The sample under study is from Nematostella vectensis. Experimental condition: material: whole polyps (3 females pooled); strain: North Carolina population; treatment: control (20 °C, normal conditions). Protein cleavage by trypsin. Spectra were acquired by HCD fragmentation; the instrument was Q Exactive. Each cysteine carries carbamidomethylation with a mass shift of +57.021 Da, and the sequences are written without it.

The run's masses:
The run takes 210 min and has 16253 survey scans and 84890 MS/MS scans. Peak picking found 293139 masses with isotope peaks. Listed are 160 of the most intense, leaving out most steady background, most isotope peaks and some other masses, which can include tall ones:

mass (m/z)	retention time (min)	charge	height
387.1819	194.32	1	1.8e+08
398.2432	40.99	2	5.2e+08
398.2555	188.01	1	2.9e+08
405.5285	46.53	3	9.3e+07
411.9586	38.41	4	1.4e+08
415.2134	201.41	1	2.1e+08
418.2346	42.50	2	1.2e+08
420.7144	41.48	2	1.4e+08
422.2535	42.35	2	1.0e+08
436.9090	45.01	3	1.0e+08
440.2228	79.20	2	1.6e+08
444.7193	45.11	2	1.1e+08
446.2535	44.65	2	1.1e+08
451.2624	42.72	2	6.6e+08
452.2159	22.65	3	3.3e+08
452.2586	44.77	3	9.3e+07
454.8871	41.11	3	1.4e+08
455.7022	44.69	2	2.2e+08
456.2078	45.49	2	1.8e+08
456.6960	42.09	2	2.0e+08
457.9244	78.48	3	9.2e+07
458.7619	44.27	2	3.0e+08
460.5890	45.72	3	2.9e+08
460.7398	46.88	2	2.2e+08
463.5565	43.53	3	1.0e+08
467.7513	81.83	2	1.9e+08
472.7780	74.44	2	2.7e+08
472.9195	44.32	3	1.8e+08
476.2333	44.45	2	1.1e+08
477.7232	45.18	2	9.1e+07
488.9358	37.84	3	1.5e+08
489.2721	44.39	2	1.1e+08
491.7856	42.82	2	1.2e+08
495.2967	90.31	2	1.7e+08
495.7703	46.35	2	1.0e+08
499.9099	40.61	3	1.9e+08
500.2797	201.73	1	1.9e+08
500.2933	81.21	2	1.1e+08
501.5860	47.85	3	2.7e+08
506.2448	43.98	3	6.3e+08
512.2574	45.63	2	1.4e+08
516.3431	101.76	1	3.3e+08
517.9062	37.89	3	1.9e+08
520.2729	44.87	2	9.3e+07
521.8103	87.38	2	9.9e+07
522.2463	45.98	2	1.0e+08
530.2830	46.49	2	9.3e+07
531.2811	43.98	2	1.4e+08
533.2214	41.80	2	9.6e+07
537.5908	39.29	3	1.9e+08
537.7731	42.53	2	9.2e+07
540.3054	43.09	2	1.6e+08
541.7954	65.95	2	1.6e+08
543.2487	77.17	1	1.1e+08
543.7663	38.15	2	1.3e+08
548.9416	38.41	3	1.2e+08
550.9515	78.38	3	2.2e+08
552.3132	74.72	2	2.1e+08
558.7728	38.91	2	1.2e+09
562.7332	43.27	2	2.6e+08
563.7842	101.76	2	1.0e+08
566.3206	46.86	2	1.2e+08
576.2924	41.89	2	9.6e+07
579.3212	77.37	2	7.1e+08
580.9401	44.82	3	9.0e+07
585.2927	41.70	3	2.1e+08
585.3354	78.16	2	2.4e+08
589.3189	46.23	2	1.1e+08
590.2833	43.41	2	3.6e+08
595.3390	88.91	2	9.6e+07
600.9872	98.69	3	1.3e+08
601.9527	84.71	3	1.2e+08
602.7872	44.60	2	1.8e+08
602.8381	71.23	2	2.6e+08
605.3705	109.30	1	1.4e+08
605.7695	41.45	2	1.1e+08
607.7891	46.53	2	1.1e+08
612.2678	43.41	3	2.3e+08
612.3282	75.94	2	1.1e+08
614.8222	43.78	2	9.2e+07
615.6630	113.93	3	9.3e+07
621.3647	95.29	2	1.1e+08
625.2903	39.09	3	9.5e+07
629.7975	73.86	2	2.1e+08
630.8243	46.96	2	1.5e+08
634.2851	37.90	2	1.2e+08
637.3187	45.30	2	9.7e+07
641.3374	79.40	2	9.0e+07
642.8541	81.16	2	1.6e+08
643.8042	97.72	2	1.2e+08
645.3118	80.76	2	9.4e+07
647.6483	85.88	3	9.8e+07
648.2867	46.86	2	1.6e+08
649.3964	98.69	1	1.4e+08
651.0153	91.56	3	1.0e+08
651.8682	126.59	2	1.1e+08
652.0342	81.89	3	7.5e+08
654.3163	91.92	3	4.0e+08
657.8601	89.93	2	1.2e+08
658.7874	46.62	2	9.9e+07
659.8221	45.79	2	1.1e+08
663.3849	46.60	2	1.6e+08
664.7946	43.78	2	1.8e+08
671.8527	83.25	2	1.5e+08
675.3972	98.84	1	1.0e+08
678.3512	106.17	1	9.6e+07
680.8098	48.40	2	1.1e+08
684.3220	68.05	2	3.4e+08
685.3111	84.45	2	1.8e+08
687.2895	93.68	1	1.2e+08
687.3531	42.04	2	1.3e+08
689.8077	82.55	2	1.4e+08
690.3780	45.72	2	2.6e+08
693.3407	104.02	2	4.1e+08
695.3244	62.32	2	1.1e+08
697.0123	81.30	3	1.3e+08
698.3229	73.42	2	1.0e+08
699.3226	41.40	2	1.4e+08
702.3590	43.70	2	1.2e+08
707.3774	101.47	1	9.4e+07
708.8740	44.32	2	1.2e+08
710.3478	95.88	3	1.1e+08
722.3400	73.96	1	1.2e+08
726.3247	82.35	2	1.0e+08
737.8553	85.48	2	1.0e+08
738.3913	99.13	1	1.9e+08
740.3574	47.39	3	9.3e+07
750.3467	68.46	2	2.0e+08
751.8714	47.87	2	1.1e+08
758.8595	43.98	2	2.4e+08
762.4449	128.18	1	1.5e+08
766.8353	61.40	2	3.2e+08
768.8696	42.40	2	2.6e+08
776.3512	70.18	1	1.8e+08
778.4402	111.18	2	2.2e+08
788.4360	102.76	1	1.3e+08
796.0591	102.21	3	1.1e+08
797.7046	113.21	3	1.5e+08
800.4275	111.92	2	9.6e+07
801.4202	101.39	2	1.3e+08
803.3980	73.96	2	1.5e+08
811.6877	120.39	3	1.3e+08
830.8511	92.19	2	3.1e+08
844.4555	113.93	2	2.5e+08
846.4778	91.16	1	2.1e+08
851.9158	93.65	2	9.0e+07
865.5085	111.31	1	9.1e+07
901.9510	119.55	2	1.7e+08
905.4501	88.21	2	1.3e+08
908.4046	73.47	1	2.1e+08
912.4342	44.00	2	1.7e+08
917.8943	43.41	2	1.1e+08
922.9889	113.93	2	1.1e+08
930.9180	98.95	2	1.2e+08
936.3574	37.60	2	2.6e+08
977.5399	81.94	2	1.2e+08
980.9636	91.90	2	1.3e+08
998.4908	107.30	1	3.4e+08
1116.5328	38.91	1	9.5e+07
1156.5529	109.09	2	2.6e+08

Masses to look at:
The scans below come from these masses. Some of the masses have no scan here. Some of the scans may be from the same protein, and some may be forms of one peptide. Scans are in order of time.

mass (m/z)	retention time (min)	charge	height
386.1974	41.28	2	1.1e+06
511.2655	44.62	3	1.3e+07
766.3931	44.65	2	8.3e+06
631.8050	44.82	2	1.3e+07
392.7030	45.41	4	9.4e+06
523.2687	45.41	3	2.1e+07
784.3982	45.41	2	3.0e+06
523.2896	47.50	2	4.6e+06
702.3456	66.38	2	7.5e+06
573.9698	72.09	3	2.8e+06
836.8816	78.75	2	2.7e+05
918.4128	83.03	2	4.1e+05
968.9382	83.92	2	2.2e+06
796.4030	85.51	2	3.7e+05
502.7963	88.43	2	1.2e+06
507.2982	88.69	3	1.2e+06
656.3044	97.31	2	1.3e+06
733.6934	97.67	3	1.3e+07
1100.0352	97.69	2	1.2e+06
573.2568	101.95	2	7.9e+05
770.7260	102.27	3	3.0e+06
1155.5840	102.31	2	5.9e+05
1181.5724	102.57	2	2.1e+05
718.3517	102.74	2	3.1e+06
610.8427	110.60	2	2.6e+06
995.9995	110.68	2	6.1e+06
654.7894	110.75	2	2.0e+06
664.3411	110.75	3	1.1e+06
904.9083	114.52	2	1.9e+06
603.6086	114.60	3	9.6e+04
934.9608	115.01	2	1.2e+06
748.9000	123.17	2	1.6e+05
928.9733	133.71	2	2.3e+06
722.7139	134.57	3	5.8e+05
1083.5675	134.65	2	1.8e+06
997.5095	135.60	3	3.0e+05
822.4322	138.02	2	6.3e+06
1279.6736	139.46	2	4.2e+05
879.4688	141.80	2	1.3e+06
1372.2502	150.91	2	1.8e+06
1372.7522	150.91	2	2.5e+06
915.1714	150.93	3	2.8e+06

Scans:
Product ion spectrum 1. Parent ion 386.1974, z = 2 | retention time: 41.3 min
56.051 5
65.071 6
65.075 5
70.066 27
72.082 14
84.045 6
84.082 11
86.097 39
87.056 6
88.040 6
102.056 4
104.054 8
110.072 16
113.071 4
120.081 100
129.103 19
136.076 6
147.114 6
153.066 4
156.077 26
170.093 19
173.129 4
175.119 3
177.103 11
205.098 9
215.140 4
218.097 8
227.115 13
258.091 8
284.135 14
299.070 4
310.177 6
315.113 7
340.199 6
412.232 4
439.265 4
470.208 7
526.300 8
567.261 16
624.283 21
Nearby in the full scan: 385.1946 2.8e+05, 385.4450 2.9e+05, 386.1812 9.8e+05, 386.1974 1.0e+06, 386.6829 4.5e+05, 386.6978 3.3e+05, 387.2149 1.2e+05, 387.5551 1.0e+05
Suggested sequence: NMSVIAH, probability 99%
Source protein: Tr-type G domain-containing protein (NEMVEDRAFT_v1g162182, A7RSB9)
Fragment matches: y1+ (156.08), y2+ (227.12), y3+ (340.20), y4+ (439.27), y5+ (526.30), b3-H2O+ (315.11), a1+ (87.06), a2+ (218.10), imm V (72.08), imm L/I (86.10), imm M (104.05), imm H (110.07)

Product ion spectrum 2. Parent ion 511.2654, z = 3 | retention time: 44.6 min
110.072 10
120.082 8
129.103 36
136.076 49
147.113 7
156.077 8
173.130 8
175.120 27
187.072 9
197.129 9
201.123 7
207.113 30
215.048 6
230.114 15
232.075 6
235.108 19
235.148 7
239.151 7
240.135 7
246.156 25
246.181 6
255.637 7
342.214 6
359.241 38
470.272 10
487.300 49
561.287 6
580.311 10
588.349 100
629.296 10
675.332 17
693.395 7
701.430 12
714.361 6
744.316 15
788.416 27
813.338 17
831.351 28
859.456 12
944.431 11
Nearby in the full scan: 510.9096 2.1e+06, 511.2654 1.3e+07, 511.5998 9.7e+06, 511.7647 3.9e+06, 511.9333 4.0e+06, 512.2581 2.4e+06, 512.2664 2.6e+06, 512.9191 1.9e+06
Suggested sequence: KQGEADDSLTQIAR, probability 99%
Source protein: 40S ribosomal protein S21 (NEMVEDRAFT_v1g109201, A7S8Q0)
Fragment matches: y1+ (175.12), y2+ (246.16), y3+ (359.24), y4+ (487.30), y5+ (588.35), y6+ (701.43), b6+ (629.30), b7+ (744.32), b8+ (831.35), b9+ (944.43), y3-NH3+ (342.21), y4-NH3+ (470.27), b2-H2O+ (239.15), b2-NH3+ (240.14), b8-H2O+ (813.34), internal SL-CO (173.13), internal GE (187.07), internal SL (201.12), internal TQ (230.11)

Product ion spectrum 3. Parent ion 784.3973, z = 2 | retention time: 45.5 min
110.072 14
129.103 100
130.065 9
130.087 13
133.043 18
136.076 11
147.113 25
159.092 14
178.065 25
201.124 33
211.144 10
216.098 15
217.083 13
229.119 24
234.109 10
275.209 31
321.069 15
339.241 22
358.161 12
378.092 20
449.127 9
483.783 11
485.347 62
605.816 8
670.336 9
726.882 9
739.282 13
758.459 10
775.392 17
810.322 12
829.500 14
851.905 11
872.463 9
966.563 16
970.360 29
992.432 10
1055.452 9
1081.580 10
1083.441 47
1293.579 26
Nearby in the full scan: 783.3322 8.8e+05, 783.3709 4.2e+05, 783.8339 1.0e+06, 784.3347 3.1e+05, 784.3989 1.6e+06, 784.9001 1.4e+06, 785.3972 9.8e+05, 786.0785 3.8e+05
Suggested sequence: DLEEDHACIPLKK, probability 99%
Source protein: Tr-type G domain-containing protein (NEMVEDRAFT_v1g162182, A7RSB9)
Fragment matches: y1+ (147.11), y2+ (275.21), y4+ (485.35), y6+ (758.46), y7+ (829.50), y8+ (966.56), y8++ (483.78), y9+ (1081.58), y10++ (605.82), y11++ (670.34), y12++ (726.88), b2+ (229.12), b3+ (358.16), b6+ (739.28), b7+ (810.32), b8+ (970.36), b9+ (1083.44), b11+ (1293.58), y1-H2O+ (129.10), y1-NH3+ (130.09), a2+ (201.12), a9+ (1055.45), precursor-H2O++ (775.39), internal IP (211.14), internal PLK (339.24), imm H (110.07), imm C(cam) (133.04)

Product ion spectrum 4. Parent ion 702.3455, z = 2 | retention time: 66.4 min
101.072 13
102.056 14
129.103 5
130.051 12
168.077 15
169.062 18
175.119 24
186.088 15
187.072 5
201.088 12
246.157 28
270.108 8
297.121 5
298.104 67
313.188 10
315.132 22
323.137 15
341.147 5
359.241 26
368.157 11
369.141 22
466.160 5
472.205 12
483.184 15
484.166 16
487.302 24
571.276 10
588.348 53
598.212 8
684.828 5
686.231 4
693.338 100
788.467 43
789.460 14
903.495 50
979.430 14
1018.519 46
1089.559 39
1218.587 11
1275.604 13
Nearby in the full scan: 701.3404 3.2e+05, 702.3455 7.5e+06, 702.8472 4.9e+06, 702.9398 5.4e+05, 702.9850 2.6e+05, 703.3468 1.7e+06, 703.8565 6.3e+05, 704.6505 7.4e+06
Relative to scan 2, the neutral mass is about 128.10 Da lighter. Recurring here: scan 2's y1+, y2+, y3+, y4+ and y5+.
Suggested sequence: QGEADDSLTQIAR, probability 99%
Source protein: 40S ribosomal protein S21 (NEMVEDRAFT_v1g109201, A7S8Q0)
Fragment matches: y1+ (175.12), y2+ (246.16), y3+ (359.24), y4+ (487.30), y5+ (588.35), y7+ (788.47), y8+ (903.50), y9+ (1018.52), y10+ (1089.56), y11+ (1218.59), b2+ (186.09), b3+ (315.13), b2-H2O+ (168.08), b2-NH3+ (169.06), b3-H2O+ (297.12), b3-NH3+ (298.10), b4-H2O+ (368.16), b4-NH3+ (369.14), b5-H2O+ (483.18), b5-NH3+ (484.17), b6-H2O+ (598.21), b7-NH3+ (686.23), a1+ (101.07), precursor-H2O++ (693.34), internal GE (187.07), internal EA (201.09), internal QIA (313.19), imm E (102.06)

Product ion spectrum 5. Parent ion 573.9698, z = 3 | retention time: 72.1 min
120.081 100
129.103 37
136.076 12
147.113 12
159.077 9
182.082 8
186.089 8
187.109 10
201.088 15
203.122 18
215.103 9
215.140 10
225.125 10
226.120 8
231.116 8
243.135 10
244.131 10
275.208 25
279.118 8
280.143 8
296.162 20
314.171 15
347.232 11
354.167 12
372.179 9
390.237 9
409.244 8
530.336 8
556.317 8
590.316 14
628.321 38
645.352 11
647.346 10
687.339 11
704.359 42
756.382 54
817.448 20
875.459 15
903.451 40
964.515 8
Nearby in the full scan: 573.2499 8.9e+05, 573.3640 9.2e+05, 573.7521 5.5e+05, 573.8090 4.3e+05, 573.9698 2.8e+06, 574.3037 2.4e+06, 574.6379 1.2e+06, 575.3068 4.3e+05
Suggested sequence: RLWGDQFINAEDKK, probability 99%
Source protein: Tr-type G domain-containing protein (NEMVEDRAFT_v1g162182, A7RSB9)
Fragment matches: y1+ (147.11), y2+ (275.21), y3+ (390.24), y5+ (590.32), y6+ (704.36), y7+ (817.45), y8+ (964.52), b5+ (628.32), b6+ (756.38), b7+ (903.45), y1-H2O+ (129.10), y3-NH3++ (187.11), y6-NH3+ (687.34), a7+ (875.46), internal NA (186.09), internal AE (201.09), internal DK (244.13), imm F (120.08)

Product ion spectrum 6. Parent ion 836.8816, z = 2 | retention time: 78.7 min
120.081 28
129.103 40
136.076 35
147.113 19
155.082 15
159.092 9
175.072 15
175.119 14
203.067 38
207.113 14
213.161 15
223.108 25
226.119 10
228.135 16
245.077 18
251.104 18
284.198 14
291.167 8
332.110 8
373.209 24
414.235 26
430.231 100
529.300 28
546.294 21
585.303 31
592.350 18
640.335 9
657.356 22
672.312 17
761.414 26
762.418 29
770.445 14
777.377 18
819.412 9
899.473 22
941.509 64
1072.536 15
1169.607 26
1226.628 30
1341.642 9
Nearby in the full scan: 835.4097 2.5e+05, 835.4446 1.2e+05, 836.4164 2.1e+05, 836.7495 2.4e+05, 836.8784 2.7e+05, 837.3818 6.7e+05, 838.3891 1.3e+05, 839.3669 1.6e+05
Suggested sequence: SDEDGPMGNIQVGPEK, probability 99%
Source protein: Tr-type G domain-containing protein (NEMVEDRAFT_v1g162182, A7RSB9)
Fragment matches: y1+ (147.11), y3+ (373.21), y4+ (430.23), y5+ (529.30), y6+ (657.36), y7+ (770.45), y9+ (941.51), y10+ (1072.54), y11+ (1169.61), y11++ (585.30), y12+ (1226.63), y13+ (1341.64), b2+ (203.07), b3+ (332.11), y1-H2O+ (129.10), y6-NH3+ (640.34), a2+ (175.07), internal GP (155.08), internal NI (228.14), internal DE (245.08)

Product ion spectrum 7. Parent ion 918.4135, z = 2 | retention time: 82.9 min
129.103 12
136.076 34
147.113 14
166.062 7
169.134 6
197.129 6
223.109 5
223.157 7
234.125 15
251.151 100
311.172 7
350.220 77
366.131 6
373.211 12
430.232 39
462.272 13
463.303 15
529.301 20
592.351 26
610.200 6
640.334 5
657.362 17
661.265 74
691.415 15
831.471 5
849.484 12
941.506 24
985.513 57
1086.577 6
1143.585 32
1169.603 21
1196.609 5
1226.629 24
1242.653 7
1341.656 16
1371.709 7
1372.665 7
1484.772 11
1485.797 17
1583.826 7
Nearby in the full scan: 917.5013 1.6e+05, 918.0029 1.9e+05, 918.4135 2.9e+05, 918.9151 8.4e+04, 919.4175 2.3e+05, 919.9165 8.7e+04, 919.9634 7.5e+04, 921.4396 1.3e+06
Relative to scan 6, this peptide measures about 163.06 Da heavier. Recurring here: scan 6's y3+, y4+, y5+, y6+, y9+, y11+, y12+ and y13+. Moved by the same mass: that scan's b2+ to 366.13 (b3+ here).
Suggested sequence: YSDEDGPMGNIQVGPEK, probability 99%
Source protein: Tr-type G domain-containing protein (NEMVEDRAFT_v1g162182, A7RSB9)
Fragment matches: y1+ (147.11), y3+ (373.21), y4+ (430.23), y5+ (529.30), y6+ (657.36), y9+ (941.51), y11+ (1169.60), y12+ (1226.63), y13+ (1341.66), b3+ (366.13), b5+ (610.20), y1-H2O+ (129.10), y6-NH3+ (640.33), a2+ (223.11), imm Y (136.08)

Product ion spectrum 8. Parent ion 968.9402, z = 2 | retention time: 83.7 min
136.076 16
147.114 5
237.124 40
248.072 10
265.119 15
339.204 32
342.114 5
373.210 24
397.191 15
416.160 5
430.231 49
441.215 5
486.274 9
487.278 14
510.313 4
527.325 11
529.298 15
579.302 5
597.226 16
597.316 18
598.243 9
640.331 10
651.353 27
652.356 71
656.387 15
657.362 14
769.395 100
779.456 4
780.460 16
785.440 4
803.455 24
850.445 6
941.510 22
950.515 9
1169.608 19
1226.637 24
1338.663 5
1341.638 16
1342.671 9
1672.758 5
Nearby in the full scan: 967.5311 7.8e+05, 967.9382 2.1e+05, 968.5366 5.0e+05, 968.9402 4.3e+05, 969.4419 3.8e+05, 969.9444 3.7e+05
Against scan 7, the neutral mass is about 101.05 Da heavier. Recurring here: scan 7's y3+, y4+, y5+, y6+, y9+, y11+, y12+ and y13+.
Suggested sequence: TYSDEDGPMGNIQVGPEK, probability 99%
Source protein: Tr-type G domain-containing protein (NEMVEDRAFT_v1g162182, A7RSB9)
Fragment matches: y1+ (147.11), y3+ (373.21), y4+ (430.23), y5+ (529.30), y6+ (657.36), y9+ (941.51), y11+ (1169.61), y12+ (1226.64), y13+ (1341.64), y16+ (1672.76), b2+ (265.12), y6-NH3+ (640.33), a2+ (237.12), imm Y (136.08)

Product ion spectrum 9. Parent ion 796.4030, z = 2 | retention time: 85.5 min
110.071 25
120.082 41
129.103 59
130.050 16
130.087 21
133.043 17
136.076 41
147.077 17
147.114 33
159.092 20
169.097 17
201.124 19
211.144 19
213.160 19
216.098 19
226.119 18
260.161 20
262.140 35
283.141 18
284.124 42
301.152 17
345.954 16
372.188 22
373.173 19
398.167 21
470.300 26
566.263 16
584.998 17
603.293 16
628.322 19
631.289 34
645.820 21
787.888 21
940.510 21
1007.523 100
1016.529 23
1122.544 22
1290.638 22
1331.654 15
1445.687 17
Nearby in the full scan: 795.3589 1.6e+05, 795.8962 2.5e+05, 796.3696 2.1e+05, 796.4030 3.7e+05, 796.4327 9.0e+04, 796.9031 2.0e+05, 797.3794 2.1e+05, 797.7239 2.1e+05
Relative to scan 5, this peptide measures about 128.10 Da lighter. Shared peaks include scan 5's b5+ and y1+. Shifted by that mass: that scan's y3+ to 262.14 (y2+ here).
Suggested sequence: RLWGDQFINAEDK, probability 90%
Source protein: Tr-type G domain-containing protein (NEMVEDRAFT_v1g162182, A7RSB9)
Fragment matches: y1+ (147.11), y2+ (262.14), b5+ (628.32), b8+ (1016.53), b12+ (1445.69), y1-H2O+ (129.10), y1-NH3+ (130.09), y3-H2O+ (373.17), precursor-NH3++ (787.89), imm F (120.08), imm W (159.09)

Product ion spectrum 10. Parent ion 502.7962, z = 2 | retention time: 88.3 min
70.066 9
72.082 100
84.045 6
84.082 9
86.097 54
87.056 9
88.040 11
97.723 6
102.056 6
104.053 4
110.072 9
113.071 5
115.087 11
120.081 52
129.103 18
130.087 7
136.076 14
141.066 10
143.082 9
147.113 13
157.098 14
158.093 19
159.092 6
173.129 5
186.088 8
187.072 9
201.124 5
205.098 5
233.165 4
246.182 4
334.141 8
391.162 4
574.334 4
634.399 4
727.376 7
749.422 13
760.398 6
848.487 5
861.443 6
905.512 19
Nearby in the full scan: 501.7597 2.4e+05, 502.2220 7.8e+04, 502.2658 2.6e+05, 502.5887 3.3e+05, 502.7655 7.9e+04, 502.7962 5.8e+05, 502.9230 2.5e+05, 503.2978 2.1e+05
Suggested sequence: VGVDQFLVK, probability 99%
Source protein: Tr-type G domain-containing protein (NEMVEDRAFT_v1g162182, A7RSB9)
Fragment matches: y1+ (147.11), y2+ (246.18), y5+ (634.40), y6+ (749.42), y7+ (848.49), y8+ (905.51), b2+ (157.10), y1-NH3+ (130.09), a2+ (129.10), internal DQF (391.16), imm V (72.08), imm Q-NH3 (84.05), imm K-NH3 (84.08), imm L/I (86.10), imm D (88.04), imm F (120.08)

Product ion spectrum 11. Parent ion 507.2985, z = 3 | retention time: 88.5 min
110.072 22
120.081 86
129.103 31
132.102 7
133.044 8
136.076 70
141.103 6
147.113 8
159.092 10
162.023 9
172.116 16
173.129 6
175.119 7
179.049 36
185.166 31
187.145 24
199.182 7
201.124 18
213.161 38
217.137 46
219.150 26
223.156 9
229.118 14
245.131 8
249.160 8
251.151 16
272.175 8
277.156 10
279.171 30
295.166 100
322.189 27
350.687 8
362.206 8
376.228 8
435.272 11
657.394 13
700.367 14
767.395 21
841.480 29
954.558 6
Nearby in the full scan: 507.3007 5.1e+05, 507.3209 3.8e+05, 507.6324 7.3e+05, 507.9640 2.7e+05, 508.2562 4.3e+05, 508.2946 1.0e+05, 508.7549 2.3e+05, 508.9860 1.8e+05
Suggested sequence: MIAIHLPSPVVSQK, probability 85%
Source protein: Tr-type G domain-containing protein (NEMVEDRAFT_v1g162182, A7RSB9)
Fragment matches: y1+ (147.11), y3+ (362.21), y6+ (657.39), y8+ (841.48), y9+ (954.56), b2+ (245.13), y1-H2O+ (129.10), a2+ (217.14), imm H (110.07)

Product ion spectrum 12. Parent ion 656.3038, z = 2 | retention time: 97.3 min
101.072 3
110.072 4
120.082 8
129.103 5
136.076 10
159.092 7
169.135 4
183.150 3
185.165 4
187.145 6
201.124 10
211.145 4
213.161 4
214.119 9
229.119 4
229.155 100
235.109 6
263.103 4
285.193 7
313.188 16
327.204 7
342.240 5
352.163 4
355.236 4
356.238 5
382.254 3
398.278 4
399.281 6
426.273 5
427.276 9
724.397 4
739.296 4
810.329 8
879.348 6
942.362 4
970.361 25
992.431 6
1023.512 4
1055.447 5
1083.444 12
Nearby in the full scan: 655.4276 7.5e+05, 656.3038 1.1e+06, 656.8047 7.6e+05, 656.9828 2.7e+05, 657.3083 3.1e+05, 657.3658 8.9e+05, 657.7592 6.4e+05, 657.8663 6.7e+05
Against scan 3, the neutral mass is about 256.19 Da lighter. Recurring here: that scan's b2+, b6+, b7+, b8+ and b9+. Moved by the same mass: scan 3's y4+ to 229.16 (y2+ here).
Suggested sequence: DLEEDHACIPL, probability 99%
Source protein: Tr-type G domain-containing protein (NEMVEDRAFT_v1g162182, A7RSB9)
Fragment matches: y2+ (229.16), y3+ (342.24), b2+ (229.12), b6+ (739.30), b7+ (810.33), b8+ (970.36), b9+ (1083.44), y2-H2O+ (211.15), a2+ (201.12), a8+ (942.36), a9+ (1055.45), imm H (110.07)

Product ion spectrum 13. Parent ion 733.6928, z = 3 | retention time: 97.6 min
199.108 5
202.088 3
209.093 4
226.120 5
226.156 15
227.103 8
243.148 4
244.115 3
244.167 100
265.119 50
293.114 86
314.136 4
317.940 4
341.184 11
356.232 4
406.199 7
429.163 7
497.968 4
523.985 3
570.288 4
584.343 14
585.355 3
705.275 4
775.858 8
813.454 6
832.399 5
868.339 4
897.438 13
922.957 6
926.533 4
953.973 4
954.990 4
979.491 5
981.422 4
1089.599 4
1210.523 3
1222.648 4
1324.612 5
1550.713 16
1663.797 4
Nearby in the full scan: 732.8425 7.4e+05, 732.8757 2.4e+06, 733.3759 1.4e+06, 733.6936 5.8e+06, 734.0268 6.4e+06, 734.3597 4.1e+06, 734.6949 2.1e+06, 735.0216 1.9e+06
Suggested sequence: YELPESDFEYITQPKDPK, probability 90%
Source protein: Tr-type G domain-containing protein (NEMVEDRAFT_v1g162182, A7RSB9)
Fragment matches: y2+ (244.17), y5+ (584.34), y7+ (813.45), y8+ (926.53), y9+ (1089.60), y15++ (897.44), y16++ (953.97), b2+ (293.11), b3+ (406.20), b8+ (981.42), y2-H2O+ (226.16), y3-H2O+ (341.18), a2+ (265.12), internal PE-CO (199.11), internal PE-H2O (209.09), internal QP (226.12), internal PE (227.10), internal PES (314.14), internal PESD (429.16), internal PESDFE (705.28)

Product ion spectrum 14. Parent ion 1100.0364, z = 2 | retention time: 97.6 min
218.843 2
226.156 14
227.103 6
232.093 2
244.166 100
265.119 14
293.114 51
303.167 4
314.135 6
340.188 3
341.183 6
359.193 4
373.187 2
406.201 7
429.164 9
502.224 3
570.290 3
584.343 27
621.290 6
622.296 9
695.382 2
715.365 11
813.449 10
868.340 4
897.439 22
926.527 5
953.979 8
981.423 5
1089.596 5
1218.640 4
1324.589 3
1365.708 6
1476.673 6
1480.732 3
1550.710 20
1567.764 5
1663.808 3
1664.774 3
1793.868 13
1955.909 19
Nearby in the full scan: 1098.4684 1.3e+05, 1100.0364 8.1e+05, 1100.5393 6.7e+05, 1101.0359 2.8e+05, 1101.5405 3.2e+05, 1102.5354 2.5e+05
Same neutral mass as scan 13, in a different charge state and at about the same time. The peaks in common include scan 13's b8+, y2+, y5+, y7+, y8+, y9+, y15++ and y16++.
Suggested sequence: YELPESDFEYITQPKDPK, probability 99%
Source protein: Tr-type G domain-containing protein (NEMVEDRAFT_v1g162182, A7RSB9)
Fragment matches: y2+ (244.17), y3+ (359.19), y5+ (584.34), y7+ (813.45), y8+ (926.53), y9+ (1089.60), y10+ (1218.64), y11+ (1365.71), y12+ (1480.73), y13+ (1567.76), y15+ (1793.87), y15++ (897.44), y16++ (953.98), b2+ (293.11), b3+ (406.20), b8+ (981.42), b16+ (1955.91), y2-H2O+ (226.16), y3-H2O+ (341.18), a2+ (265.12), internal PE (227.10), internal PES (314.14), internal ELP (340.19), internal PESD (429.16)

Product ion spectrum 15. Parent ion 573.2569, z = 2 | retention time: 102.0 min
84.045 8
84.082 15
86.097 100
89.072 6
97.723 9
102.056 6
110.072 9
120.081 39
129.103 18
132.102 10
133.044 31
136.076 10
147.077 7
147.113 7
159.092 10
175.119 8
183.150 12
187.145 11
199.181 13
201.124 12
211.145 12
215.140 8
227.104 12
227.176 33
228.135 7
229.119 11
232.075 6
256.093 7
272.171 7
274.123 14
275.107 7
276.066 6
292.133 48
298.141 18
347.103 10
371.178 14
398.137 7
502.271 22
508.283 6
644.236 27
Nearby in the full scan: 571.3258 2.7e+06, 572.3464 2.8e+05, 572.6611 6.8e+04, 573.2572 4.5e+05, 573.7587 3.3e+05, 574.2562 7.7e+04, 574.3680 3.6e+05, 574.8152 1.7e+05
Suggested sequence: ACDPEAPLCL, probability 99%
Source protein: Tr-type G domain-containing protein (NEMVEDRAFT_v1g162182, A7RSB9)
Fragment matches: y1+ (132.10), y2+ (292.13), y4+ (502.27), b2+ (232.08), b3+ (347.10), b6+ (644.24), y2-H2O+ (274.12), internal PEA (298.14), internal PLC (371.18), imm E-H2O (84.05), imm L/I (86.10), imm E (102.06), imm C(cam) (133.04)

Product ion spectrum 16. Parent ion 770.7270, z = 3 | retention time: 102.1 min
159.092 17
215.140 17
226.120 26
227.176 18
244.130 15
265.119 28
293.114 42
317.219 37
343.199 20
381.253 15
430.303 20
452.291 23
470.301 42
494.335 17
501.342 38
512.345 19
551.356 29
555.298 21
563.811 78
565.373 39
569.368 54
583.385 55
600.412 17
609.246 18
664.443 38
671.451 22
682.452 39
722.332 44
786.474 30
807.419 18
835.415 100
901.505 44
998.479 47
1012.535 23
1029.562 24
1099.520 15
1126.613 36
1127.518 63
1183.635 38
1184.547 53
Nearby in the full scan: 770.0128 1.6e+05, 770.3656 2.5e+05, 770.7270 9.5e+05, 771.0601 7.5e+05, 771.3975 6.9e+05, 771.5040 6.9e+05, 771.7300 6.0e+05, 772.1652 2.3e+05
Suggested sequence: YRCELLYEGPQDDAVALGIK, probability 99%
Source protein: Tr-type G domain-containing protein (NEMVEDRAFT_v1g162182, A7RSB9)
Fragment matches: y3+ (317.22), y4+ (430.30), y5+ (501.34), y6+ (600.41), y7+ (671.45), y8+ (786.47), y9+ (901.51), y10+ (1029.56), y11+ (1126.61), y11++ (563.81), y12+ (1183.64), b4+ (609.25), b5+ (722.33), b6+ (835.42), b7+ (998.48), b8+ (1127.52), b9+ (1184.55), y6-NH3+ (583.39), y10-NH3+ (1012.54), y11-NH3++ (555.30), a6+ (807.42), internal PQ (226.12), internal LL (227.18), internal YE-CO (265.12), internal YE (293.11)

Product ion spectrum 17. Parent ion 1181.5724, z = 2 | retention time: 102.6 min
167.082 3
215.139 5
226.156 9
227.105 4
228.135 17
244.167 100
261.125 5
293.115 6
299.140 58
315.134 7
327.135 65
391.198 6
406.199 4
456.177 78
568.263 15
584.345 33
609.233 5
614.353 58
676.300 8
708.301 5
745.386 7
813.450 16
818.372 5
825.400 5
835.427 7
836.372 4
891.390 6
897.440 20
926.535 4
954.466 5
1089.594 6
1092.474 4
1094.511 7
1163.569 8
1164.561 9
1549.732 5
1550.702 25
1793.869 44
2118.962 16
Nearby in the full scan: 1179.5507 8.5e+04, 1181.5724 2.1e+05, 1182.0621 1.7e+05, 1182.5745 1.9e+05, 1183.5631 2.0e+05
Relative to scan 14, the neutral mass is about 163.07 Da heavier. The peaks in common include that scan's y2+, y5+, y7+, y8+, y9+, y15+ and y15++. Shifted by that mass: scan 14's b2+ to 456.18 (b3+ here), b16+ to 2118.96 (b17+ here).
Suggested sequence: YYELPESDFEYITQPKDPK, probability 90%
Source protein: Tr-type G domain-containing protein (NEMVEDRAFT_v1g162182, A7RSB9)
Fragment matches: y2+ (244.17), y5+ (584.35), y7+ (813.45), y8+ (926.54), y9+ (1089.59), y15+ (1793.87), y15++ (897.44), b2+ (327.14), b3+ (456.18), b17+ (2118.96), y2-H2O+ (226.16), a2+ (299.14), internal IT (215.14), internal PE (227.11), internal YE (293.12), internal YEL (406.20)

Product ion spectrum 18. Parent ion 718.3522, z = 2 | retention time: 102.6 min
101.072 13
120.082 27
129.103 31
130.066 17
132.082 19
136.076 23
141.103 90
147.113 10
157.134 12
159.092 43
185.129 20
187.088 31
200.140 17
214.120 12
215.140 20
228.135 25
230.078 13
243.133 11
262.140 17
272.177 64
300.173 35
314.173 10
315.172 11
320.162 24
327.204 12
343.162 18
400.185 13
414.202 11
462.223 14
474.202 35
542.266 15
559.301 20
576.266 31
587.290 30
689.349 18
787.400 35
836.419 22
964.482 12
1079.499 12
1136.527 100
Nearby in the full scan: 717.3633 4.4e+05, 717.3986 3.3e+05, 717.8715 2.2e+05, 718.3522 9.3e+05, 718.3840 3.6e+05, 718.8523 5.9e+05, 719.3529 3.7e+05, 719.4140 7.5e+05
Suggested sequence: LWGDQFINAEDK, probability 99%
Source protein: Tr-type G domain-containing protein (NEMVEDRAFT_v1g162182, A7RSB9)
Fragment matches: y1+ (147.11), y2+ (262.14), y4+ (462.22), y5+ (576.27), y6+ (689.35), y7+ (836.42), y8+ (964.48), y9+ (1079.50), y10+ (1136.53), b2+ (300.17), y1-H2O+ (129.10), a2+ (272.18), internal IN-CO (200.14), internal IN (228.14), imm Q (101.07), imm F (120.08), imm W (159.09)

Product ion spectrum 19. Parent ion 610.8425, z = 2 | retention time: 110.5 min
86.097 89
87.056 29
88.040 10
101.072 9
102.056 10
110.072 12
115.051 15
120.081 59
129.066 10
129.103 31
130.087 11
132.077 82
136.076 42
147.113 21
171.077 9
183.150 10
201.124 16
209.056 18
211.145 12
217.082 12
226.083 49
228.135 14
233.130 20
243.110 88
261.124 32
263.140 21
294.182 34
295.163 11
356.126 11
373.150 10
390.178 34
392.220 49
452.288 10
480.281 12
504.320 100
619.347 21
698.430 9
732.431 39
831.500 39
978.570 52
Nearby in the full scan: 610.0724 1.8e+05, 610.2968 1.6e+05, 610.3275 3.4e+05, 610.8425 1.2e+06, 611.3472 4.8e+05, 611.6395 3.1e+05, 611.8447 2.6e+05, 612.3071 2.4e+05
Suggested sequence: NQFVLDPIFK, probability 99%
Source protein: Tr-type G domain-containing protein (NEMVEDRAFT_v1g162182, A7RSB9)
Fragment matches: y1+ (147.11), y2+ (294.18), y4+ (504.32), y5+ (619.35), y6+ (732.43), y7+ (831.50), y8+ (978.57), b2+ (243.11), b3+ (390.18), y1-H2O+ (129.10), y1-NH3+ (130.09), b2-NH3+ (226.08), b3-NH3+ (373.15), a1+ (87.06), internal PI-CO (183.15), internal PI (211.15), imm L/I (86.10), imm D (88.04), imm Q (101.07), imm F (120.08)

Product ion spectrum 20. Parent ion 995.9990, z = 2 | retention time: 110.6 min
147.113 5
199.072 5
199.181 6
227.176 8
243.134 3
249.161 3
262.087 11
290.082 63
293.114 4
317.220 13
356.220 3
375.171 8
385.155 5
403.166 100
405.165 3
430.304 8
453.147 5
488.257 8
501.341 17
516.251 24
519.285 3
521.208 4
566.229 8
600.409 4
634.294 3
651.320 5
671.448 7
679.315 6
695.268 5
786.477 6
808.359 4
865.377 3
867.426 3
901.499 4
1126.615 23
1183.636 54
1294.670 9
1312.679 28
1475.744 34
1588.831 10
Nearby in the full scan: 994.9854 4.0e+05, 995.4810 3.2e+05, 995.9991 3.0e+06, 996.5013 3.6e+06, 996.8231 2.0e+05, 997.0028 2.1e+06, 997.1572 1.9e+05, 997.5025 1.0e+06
Relative to scan 16, the neutral mass is about 319.18 Da lighter. Shared peaks include scan 16's y4+, y5+, y6+, y7+, y8+, y9+, y11+ and y12+. Shifted by that mass: scan 16's b5+ to 403.17 (b3+ here), b6+ to 516.25 (b4+ here), b7+ to 679.32 (b5+ here), b8+ to 808.36 (b6+ here), b9+ to 865.38 (b7+ here).
Suggested sequence: CELLYEGPQDDAVALGIK, probability 99%
Source protein: Tr-type G domain-containing protein (NEMVEDRAFT_v1g162182, A7RSB9)
Fragment matches: y1+ (147.11), y3+ (317.22), y4+ (430.30), y5+ (501.34), y6+ (600.41), y7+ (671.45), y8+ (786.48), y9+ (901.50), y11+ (1126.62), y12+ (1183.64), y13+ (1312.68), y14+ (1475.74), y15+ (1588.83), b2+ (290.08), b3+ (403.17), b4+ (516.25), b5+ (679.32), b6+ (808.36), b7+ (865.38), y13-H2O+ (1294.67), b3-H2O+ (385.16), a2+ (262.09), a3+ (375.17), a4+ (488.26), a5+ (651.32), internal LL-CO (199.18), internal LL (227.18), internal EL (243.13), internal YE (293.11), internal ELL (356.22), internal ELLY (519.29)

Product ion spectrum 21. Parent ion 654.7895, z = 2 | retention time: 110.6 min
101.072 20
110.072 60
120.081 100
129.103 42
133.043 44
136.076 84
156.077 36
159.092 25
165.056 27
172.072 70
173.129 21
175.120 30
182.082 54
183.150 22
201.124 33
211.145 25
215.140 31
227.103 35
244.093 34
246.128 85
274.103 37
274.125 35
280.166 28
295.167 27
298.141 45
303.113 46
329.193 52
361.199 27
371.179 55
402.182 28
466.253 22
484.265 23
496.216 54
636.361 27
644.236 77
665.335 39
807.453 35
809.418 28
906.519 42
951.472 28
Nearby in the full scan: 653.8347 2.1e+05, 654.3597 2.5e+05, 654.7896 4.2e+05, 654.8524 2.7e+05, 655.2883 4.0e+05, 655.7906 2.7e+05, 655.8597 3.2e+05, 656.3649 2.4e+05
Compared with scan 15, the neutral mass is about 163.07 Da heavier. The peaks in common include scan 15's b6+. Shifted by that mass: that scan's y1+ to 295.17 (y2+ here), y4+ to 665.34 (y5+ here).
Suggested sequence: ACDPEAPLCLY, probability 70%
Source protein: Tr-type G domain-containing protein (NEMVEDRAFT_v1g162182, A7RSB9), if the peptide is right
Fragment matches: y1+ (182.08), y2+ (295.17), y5+ (665.34), b6+ (644.24), imm C(cam) (133.04), imm Y (136.08)

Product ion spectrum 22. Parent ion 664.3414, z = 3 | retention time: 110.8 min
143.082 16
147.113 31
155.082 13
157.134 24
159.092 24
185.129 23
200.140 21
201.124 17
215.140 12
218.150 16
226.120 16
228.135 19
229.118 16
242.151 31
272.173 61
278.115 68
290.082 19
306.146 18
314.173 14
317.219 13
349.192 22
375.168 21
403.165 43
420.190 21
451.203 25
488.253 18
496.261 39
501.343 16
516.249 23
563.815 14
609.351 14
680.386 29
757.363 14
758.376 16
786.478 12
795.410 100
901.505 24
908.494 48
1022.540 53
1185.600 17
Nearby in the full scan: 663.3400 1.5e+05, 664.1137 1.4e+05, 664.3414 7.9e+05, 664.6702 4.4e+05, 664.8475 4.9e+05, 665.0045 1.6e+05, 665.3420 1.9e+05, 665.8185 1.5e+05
The same neutral mass as scan 20, at another charge and at about the same time. Recurring here: scan 20's b2+, b3+, b4+, y1+, y3+, y5+, y8+ and y9+.
Suggested sequence: CELLYEGPQDDAVALGIK, probability 90%
Source protein: Tr-type G domain-containing protein (NEMVEDRAFT_v1g162182, A7RSB9)
Fragment matches: y1+ (147.11), y3+ (317.22), y5+ (501.34), y8+ (786.48), y9+ (901.51), y11++ (563.82), b2+ (290.08), b3+ (403.17), b4+ (516.25), a3+ (375.17), a4+ (488.25), internal AVA (242.15)

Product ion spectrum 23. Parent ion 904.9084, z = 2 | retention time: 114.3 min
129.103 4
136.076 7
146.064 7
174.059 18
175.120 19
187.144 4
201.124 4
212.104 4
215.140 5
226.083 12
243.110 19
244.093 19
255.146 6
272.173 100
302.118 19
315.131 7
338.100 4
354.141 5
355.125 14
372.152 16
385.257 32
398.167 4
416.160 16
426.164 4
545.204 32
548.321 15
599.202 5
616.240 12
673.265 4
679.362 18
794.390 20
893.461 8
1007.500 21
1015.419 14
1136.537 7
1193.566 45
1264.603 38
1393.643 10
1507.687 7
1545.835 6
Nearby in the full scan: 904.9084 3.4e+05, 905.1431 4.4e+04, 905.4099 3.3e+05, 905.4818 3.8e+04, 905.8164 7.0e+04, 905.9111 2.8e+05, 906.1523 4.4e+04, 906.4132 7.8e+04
Suggested sequence: [Acetyl]-MQNEAGENVDMYIPR, probability 99%
Source protein: 40S ribosomal protein S21 (NEMVEDRAFT_v1g109201, A7S8Q0)
Fragment matches: y1+ (175.12), y2+ (272.17), y3+ (385.26), y4+ (548.32), y5+ (679.36), y6+ (794.39), y7+ (893.46), y8+ (1007.50), y9+ (1136.54), y10+ (1193.57), y11+ (1264.60), y12+ (1393.64), y13+ (1507.69), b1+ (174.06), b2+ (302.12), b3+ (416.16), b4+ (545.20), b5+ (616.24), b6+ (673.27), b9+ (1015.42), y2-NH3+ (255.15), a1+ (146.06), internal NE-H2O (226.08), internal QN (243.11), internal NE (244.09), internal NEA (315.13), internal QNE-H2O (354.14), internal QNE (372.15), imm Y (136.08)

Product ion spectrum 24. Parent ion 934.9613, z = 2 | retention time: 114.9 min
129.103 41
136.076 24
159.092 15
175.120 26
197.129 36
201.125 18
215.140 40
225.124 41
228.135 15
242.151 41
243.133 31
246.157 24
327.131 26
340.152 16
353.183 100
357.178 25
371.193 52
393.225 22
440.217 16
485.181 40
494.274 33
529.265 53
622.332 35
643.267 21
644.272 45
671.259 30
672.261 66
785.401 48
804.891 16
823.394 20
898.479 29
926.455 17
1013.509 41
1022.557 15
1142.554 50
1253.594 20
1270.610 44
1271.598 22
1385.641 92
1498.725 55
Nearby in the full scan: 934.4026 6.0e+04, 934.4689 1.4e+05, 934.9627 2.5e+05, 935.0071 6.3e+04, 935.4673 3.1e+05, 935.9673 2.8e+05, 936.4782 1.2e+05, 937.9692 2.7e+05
Suggested sequence: ELQLDQEDLYQTFAR, probability 99%
Source protein: Tr-type G domain-containing protein (NEMVEDRAFT_v1g162182, A7RSB9)
Fragment matches: y1+ (175.12), y2+ (246.16), y3+ (393.23), y4+ (494.27), y5+ (622.33), y6+ (785.40), y7+ (898.48), y8+ (1013.51), y9+ (1142.55), y10+ (1270.61), y11+ (1385.64), y12+ (1498.73), b2+ (243.13), b3+ (371.19), y10-NH3+ (1253.59), y13-H2O++ (804.89), b2-H2O+ (225.12), b3-H2O+ (353.18), a2+ (215.14), internal LQ (242.15), internal QLD (357.18), imm Y (136.08)

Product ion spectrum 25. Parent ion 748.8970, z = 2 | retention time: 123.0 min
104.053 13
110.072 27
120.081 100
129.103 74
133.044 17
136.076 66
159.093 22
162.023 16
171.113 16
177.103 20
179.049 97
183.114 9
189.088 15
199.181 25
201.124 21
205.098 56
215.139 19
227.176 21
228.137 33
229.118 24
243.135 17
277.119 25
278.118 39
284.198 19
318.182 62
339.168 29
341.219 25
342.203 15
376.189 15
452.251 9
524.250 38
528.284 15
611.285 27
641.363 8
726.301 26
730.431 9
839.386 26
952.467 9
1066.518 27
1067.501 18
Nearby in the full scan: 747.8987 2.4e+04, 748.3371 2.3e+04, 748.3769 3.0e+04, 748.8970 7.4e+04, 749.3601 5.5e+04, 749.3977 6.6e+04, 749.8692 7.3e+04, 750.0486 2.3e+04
Suggested sequence: GFLINLIDSPGHVD, probability 99%
Source protein: Tr-type G domain-containing protein (NEMVEDRAFT_v1g162182, A7RSB9)
Fragment matches: y5+ (524.25), y6+ (611.29), y7+ (726.30), y8+ (839.39), y9+ (952.47), y10+ (1066.52), b2+ (205.10), b3+ (318.18), b5-NH3+ (528.28), b6-NH3+ (641.36), a2+ (177.10), internal LIN (341.22), internal LID (342.20), imm H (110.07), imm F (120.08)

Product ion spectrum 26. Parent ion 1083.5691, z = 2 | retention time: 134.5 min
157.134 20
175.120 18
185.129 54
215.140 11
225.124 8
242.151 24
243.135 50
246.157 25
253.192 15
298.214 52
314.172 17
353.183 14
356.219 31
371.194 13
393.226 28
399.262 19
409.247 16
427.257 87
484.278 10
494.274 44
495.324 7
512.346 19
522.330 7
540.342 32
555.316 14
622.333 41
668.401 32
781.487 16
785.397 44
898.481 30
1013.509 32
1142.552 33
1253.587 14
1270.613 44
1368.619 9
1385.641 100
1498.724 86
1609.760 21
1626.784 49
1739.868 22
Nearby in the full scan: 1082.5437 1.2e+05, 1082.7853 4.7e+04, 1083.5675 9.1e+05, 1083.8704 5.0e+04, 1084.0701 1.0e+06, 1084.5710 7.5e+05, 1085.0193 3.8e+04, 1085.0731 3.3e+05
Compared with scan 24, the neutral mass is about 297.22 Da heavier. Shared peaks include scan 24's y5+, y6+, y7+, y8+, y9+, y10+, y11+ and y12+. Moved by the same mass: scan 24's b2+ to 540.34 (b5+ here), b3+ to 668.40 (b6+ here).
Suggested sequence: ALLELQLDQEDLYQTFAR, probability 99%
Source protein: Tr-type G domain-containing protein (NEMVEDRAFT_v1g162182, A7RSB9)
Fragment matches: y1+ (175.12), y2+ (246.16), y3+ (393.23), y4+ (494.27), y5+ (622.33), y6+ (785.40), y7+ (898.48), y8+ (1013.51), y9+ (1142.55), y10+ (1270.61), y11+ (1385.64), y12+ (1498.72), y13+ (1626.78), y14+ (1739.87), b2+ (185.13), b3+ (298.21), b4+ (427.26), b5+ (540.34), b6+ (668.40), b7+ (781.49), y10-NH3+ (1253.59), y11-NH3+ (1368.62), y13-NH3+ (1609.76), b4-H2O+ (409.25), b5-H2O+ (522.33), a2+ (157.13), a4+ (399.26), a5+ (512.35), internal LE-CO (215.14), internal LE-H2O (225.12), internal LQ (242.15), internal LE (243.14), internal ELQ-H2O (353.18), internal LLE (356.22), internal ELQ (371.19), internal LELQ (484.28)

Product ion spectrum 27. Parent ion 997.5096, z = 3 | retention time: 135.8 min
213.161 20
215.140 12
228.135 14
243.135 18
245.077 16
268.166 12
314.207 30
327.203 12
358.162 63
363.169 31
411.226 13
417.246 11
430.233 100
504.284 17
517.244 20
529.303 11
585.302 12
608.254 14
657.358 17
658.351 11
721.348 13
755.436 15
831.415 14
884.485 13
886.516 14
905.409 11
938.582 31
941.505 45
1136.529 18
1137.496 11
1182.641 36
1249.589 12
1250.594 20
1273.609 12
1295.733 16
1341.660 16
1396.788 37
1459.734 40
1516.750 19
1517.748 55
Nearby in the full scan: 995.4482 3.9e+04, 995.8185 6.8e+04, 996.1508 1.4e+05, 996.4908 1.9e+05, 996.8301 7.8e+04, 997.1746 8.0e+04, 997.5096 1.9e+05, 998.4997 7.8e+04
Suggested sequence: IVESINVIIATYSDEDGPMGNIQVGPEK as its M+2 isotope, probability 90%
Source protein: Tr-type G domain-containing protein (NEMVEDRAFT_v1g162182, A7RSB9)
Fragment matches: y4+ (430.23), y5+ (529.30), y6+ (657.36), y8+ (884.49), y9+ (941.51), y11++ (585.30), y13+ (1341.66), b2+ (213.16), b7+ (755.44), b4-H2O+ (411.23), a3+ (314.21), internal INV (327.20)

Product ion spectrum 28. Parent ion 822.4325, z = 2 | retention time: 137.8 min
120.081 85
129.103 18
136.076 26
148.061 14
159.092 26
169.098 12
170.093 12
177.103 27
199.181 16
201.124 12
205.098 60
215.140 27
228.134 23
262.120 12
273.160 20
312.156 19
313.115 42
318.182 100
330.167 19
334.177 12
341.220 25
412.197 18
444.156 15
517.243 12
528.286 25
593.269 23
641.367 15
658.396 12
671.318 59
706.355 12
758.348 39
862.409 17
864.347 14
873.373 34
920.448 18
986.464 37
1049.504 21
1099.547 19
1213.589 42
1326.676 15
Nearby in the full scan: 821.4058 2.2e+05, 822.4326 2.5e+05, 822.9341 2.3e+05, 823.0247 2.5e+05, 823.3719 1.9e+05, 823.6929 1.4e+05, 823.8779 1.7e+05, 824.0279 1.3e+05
Relative to scan 25, the neutral mass is about 147.07 Da heavier. The peaks in common include that scan's b2+ and b3+. Shifted by that mass: that scan's y5+ to 671.32 (y6+ here), y6+ to 758.35 (y7+ here), y7+ to 873.37 (y8+ here), y8+ to 986.46 (y9+ here), y9+ to 1099.55 (y10+ here).
Suggested sequence: GFLINLIDSPGHVDF, probability 99%
Source protein: Tr-type G domain-containing protein (NEMVEDRAFT_v1g162182, A7RSB9)
Fragment matches: y4+ (517.24), y6+ (671.32), y7+ (758.35), y8+ (873.37), y9+ (986.46), y10+ (1099.55), y11+ (1213.59), y12+ (1326.68), b2+ (205.10), b3+ (318.18), b6+ (658.40), b5-NH3+ (528.29), b6-NH3+ (641.37), a2+ (177.10), internal IN (228.13), internal LIN (341.22), imm F (120.08)

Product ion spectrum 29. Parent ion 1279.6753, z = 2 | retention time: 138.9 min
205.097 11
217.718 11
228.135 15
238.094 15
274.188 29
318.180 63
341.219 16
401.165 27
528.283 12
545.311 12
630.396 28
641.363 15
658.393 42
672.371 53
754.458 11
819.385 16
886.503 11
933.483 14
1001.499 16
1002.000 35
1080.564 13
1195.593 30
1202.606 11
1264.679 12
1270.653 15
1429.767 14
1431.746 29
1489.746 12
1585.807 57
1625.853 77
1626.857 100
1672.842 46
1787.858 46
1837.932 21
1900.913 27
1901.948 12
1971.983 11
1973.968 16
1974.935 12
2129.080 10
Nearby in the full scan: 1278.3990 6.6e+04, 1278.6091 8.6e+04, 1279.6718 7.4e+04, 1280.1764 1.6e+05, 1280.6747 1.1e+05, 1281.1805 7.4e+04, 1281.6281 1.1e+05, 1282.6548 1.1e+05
Against scan 28, this peptide measures about 914.49 Da heavier. Shared peaks include that scan's b2+, b3+ and b6+. Shifted by that mass: that scan's y4+ to 1431.75 (y13+ here), y6+ to 1585.81 (y15+ here), y7+ to 1672.84 (y16+ here), y8+ to 1787.86 (y17+ here), y9+ to 1900.91 (y18+ here).
Suggested sequence: GFLINLIDSPGHVDFSSEVTAALR, probability 99%
Source protein: Tr-type G domain-containing protein (NEMVEDRAFT_v1g162182, A7RSB9)
Fragment matches: y6+ (630.40), y9+ (933.48), y10+ (1080.56), y11+ (1195.59), y13+ (1431.75), y15+ (1585.81), y16+ (1672.84), y17+ (1787.86), y18+ (1900.91), b2+ (205.10), b3+ (318.18), b5+ (545.31), b6+ (658.39), b8+ (886.50), b12+ (1264.68), b15+ (1625.85), b20+ (2129.08), b5-NH3+ (528.28), b6-NH3+ (641.36), b7-NH3+ (754.46), precursor-H2O++ (1270.65), internal IN (228.14), internal LIN (341.22), b15+ isotope (1626.86)

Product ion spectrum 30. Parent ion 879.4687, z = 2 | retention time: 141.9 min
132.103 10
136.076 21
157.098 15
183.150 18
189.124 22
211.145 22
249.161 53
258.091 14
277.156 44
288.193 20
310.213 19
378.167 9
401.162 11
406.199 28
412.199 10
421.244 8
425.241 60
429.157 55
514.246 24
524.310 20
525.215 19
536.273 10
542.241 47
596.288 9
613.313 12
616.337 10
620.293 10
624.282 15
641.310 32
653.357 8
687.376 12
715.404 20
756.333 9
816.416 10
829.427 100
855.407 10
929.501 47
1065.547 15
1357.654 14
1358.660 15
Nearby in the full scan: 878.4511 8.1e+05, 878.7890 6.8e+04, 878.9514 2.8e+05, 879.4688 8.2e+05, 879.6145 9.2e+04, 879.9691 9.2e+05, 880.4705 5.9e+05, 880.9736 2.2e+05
Suggested sequence: YIEPIVDVPCGNIVGL, probability 99%
Source protein: Tr-type G domain-containing protein (NEMVEDRAFT_v1g162182, A7RSB9)
Fragment matches: y1+ (132.10), y2+ (189.12), y3+ (288.19), y8+ (829.43), b2+ (277.16), b3+ (406.20), b5+ (616.34), b6+ (715.40), b8+ (929.50), b12+ (1357.65), a2+ (249.16), internal VG (157.10), internal PI-CO (183.15), internal PI (211.15), internal PC (258.09), internal PIV (310.21), internal PIVD (425.24), internal PCGN (429.16), internal PIVDV (524.31), internal PCGNI (542.24), internal PCGNIV (641.31), imm Y (136.08), b12+ isotope (1358.66)

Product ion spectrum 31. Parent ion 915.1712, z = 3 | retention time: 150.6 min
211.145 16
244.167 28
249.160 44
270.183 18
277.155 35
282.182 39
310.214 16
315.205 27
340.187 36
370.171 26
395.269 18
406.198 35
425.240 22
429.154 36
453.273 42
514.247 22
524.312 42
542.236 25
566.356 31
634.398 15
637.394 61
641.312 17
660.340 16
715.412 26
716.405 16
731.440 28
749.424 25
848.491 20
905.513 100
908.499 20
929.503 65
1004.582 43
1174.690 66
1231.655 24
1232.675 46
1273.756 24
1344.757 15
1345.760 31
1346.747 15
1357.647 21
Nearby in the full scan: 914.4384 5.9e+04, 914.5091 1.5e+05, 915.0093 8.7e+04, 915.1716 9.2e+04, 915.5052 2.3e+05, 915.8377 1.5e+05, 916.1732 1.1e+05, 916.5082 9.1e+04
Relative to scan 30, the neutral mass is about 985.57 Da heavier. The peaks in common include that scan's b2+, b3+, b6+, b8+ and b12+. Moved by the same mass: that scan's y2+ to 1174.69 (y11+ here), y3+ to 1273.76 (y12+ here).
Suggested sequence: YIEPIVDVPCGNIVGLVGVDQFLVK, probability 99%
Source protein: Tr-type G domain-containing protein (NEMVEDRAFT_v1g162182, A7RSB9)
Fragment matches: y5+ (634.40), y6+ (749.42), y7+ (848.49), y8+ (905.51), y9+ (1004.58), y11+ (1174.69), y12+ (1273.76), b2+ (277.16), b3+ (406.20), b6+ (715.41), b8+ (929.50), b12+ (1357.65), a2+ (249.16), internal PI (211.15), internal IVG (270.18), internal PIV (310.21), internal IEP (340.19), internal PIVD (425.24), internal PCGN (429.15), internal IEPI (453.27), internal PIVDV (524.31), internal PCGNIV (641.31)

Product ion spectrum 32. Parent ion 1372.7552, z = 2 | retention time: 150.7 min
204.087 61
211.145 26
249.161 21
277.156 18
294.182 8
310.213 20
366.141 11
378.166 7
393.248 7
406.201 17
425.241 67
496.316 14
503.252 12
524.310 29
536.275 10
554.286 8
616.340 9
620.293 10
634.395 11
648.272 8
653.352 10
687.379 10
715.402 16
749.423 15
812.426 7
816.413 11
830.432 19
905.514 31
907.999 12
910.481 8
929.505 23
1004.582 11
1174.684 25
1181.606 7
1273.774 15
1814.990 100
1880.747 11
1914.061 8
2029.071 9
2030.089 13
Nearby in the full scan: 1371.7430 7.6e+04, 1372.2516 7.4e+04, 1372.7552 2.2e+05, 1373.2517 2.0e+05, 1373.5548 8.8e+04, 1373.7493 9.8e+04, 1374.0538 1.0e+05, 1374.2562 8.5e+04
Suggested sequence: YIEPIVDVPCGNIVGLVGVDQFLVK as its M+1 isotope, probability 99%
Source protein: Tr-type G domain-containing protein (NEMVEDRAFT_v1g162182, A7RSB9)
Fragment matches: y5+ (634.40), y6+ (749.42), y8+ (905.51), y9+ (1004.58), y11+ (1174.68), y17+ (1814.99), y17++ (908.00), y18+ (1914.06), y19+ (2029.07), b2+ (277.16), b3+ (406.20), b4+ (503.25), b5+ (616.34), b6+ (715.40), b7+ (830.43), b8+ (929.51), b7-H2O+ (812.43), a2+ (249.16), internal PI (211.15), internal PIV (310.21), internal PIVD (425.24), internal PIVDV (524.31), y19+ isotope (2030.09)

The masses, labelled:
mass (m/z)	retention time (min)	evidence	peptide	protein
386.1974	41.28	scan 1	NMSVIAH	Tr-type G domain-containing protein (A7RSB9)
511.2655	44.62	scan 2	KQGEADDSLTQIAR	40S ribosomal protein S21 (A7S8Q0)
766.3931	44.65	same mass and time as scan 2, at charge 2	KQGEADDSLTQIAR	40S ribosomal protein S21 (A7S8Q0)
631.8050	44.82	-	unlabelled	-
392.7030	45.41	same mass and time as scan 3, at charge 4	DLEEDHACIPLKK	Tr-type G domain-containing protein (A7RSB9)
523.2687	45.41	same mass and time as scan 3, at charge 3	DLEEDHACIPLKK	Tr-type G domain-containing protein (A7RSB9)
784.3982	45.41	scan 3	DLEEDHACIPLKK	Tr-type G domain-containing protein (A7RSB9)
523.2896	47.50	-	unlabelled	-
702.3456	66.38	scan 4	QGEADDSLTQIAR	40S ribosomal protein S21 (A7S8Q0)
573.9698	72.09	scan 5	RLWGDQFINAEDKK	Tr-type G domain-containing protein (A7RSB9)
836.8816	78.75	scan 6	SDEDGPMGNIQVGPEK	Tr-type G domain-containing protein (A7RSB9)
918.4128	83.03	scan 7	YSDEDGPMGNIQVGPEK	Tr-type G domain-containing protein (A7RSB9)
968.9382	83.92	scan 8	TYSDEDGPMGNIQVGPEK	Tr-type G domain-containing protein (A7RSB9)
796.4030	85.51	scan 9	RLWGDQFINAEDK	Tr-type G domain-containing protein (A7RSB9)
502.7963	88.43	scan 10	VGVDQFLVK	Tr-type G domain-containing protein (A7RSB9)
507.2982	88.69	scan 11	MIAIHLPSPVVSQK	Tr-type G domain-containing protein (A7RSB9)
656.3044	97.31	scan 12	DLEEDHACIPL	Tr-type G domain-containing protein (A7RSB9)
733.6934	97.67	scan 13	YELPESDFEYITQPKDPK	Tr-type G domain-containing protein (A7RSB9)
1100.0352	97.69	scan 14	YELPESDFEYITQPKDPK	Tr-type G domain-containing protein (A7RSB9)
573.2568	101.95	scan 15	ACDPEAPLCL	Tr-type G domain-containing protein (A7RSB9)
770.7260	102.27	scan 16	YRCELLYEGPQDDAVALGIK	Tr-type G domain-containing protein (A7RSB9)
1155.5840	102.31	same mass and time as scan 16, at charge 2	YRCELLYEGPQDDAVALGIK	Tr-type G domain-containing protein (A7RSB9)
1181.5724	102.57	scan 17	YYELPESDFEYITQPKDPK	Tr-type G domain-containing protein (A7RSB9)
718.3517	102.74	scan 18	LWGDQFINAEDK	Tr-type G domain-containing protein (A7RSB9)
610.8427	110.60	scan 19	NQFVLDPIFK	Tr-type G domain-containing protein (A7RSB9)
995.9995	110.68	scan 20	CELLYEGPQDDAVALGIK	Tr-type G domain-containing protein (A7RSB9)
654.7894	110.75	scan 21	ACDPEAPLCLY (uncertain)	Tr-type G domain-containing protein (A7RSB9), if the peptide is right
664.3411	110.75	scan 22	CELLYEGPQDDAVALGIK	Tr-type G domain-containing protein (A7RSB9)
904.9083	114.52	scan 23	[Acetyl]-MQNEAGENVDMYIPR	40S ribosomal protein S21 (A7S8Q0)
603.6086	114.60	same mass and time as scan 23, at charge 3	[Acetyl]-MQNEAGENVDMYIPR	40S ribosomal protein S21 (A7S8Q0)
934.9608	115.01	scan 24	ELQLDQEDLYQTFAR	Tr-type G domain-containing protein (A7RSB9)
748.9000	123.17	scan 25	GFLINLIDSPGHVD	Tr-type G domain-containing protein (A7RSB9)
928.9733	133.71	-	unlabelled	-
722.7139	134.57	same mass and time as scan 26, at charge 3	ALLELQLDQEDLYQTFAR	Tr-type G domain-containing protein (A7RSB9)
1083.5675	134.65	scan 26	ALLELQLDQEDLYQTFAR	Tr-type G domain-containing protein (A7RSB9)
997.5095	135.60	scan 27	IVESINVIIATYSDEDGPMGNIQVGPEK as its M+2 isotope	Tr-type G domain-containing protein (A7RSB9)
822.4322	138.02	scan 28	GFLINLIDSPGHVDF	Tr-type G domain-containing protein (A7RSB9)
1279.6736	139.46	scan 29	GFLINLIDSPGHVDFSSEVTAALR	Tr-type G domain-containing protein (A7RSB9)
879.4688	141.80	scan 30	YIEPIVDVPCGNIVGL	Tr-type G domain-containing protein (A7RSB9)
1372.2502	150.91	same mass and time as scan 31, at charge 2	YIEPIVDVPCGNIVGLVGVDQFLVK	Tr-type G domain-containing protein (A7RSB9)
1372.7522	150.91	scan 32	YIEPIVDVPCGNIVGLVGVDQFLVK as its M+1 isotope	Tr-type G domain-containing protein (A7RSB9)
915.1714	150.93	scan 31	YIEPIVDVPCGNIVGLVGVDQFLVK	Tr-type G domain-containing protein (A7RSB9)

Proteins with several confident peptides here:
- Scans 1, 3, 5, 6, 7, 8, 9, 10, 11, 12, 13, 14, 15, 16, 17, 18, 19, 20, 22, 24, 25, 26, 27, 28, 29, 30, 31 and 32: 25 peptides of Tr-type G domain-containing protein (NEMVEDRAFT_v1g162182, A7RSB9). These scans cover residues 9-15, 66-84, 87-110, 153-198, 235-248, 262-271, 325-368, 429-453 and 532-544 of its 831 residues. Scan 21 may belong here too.
- Scans 2, 4 and 23: 3 peptides of 40S ribosomal protein S21 (NEMVEDRAFT_v1g109201, A7S8Q0). These scans cover residues 1-15 and 60-73 of its 80 residues.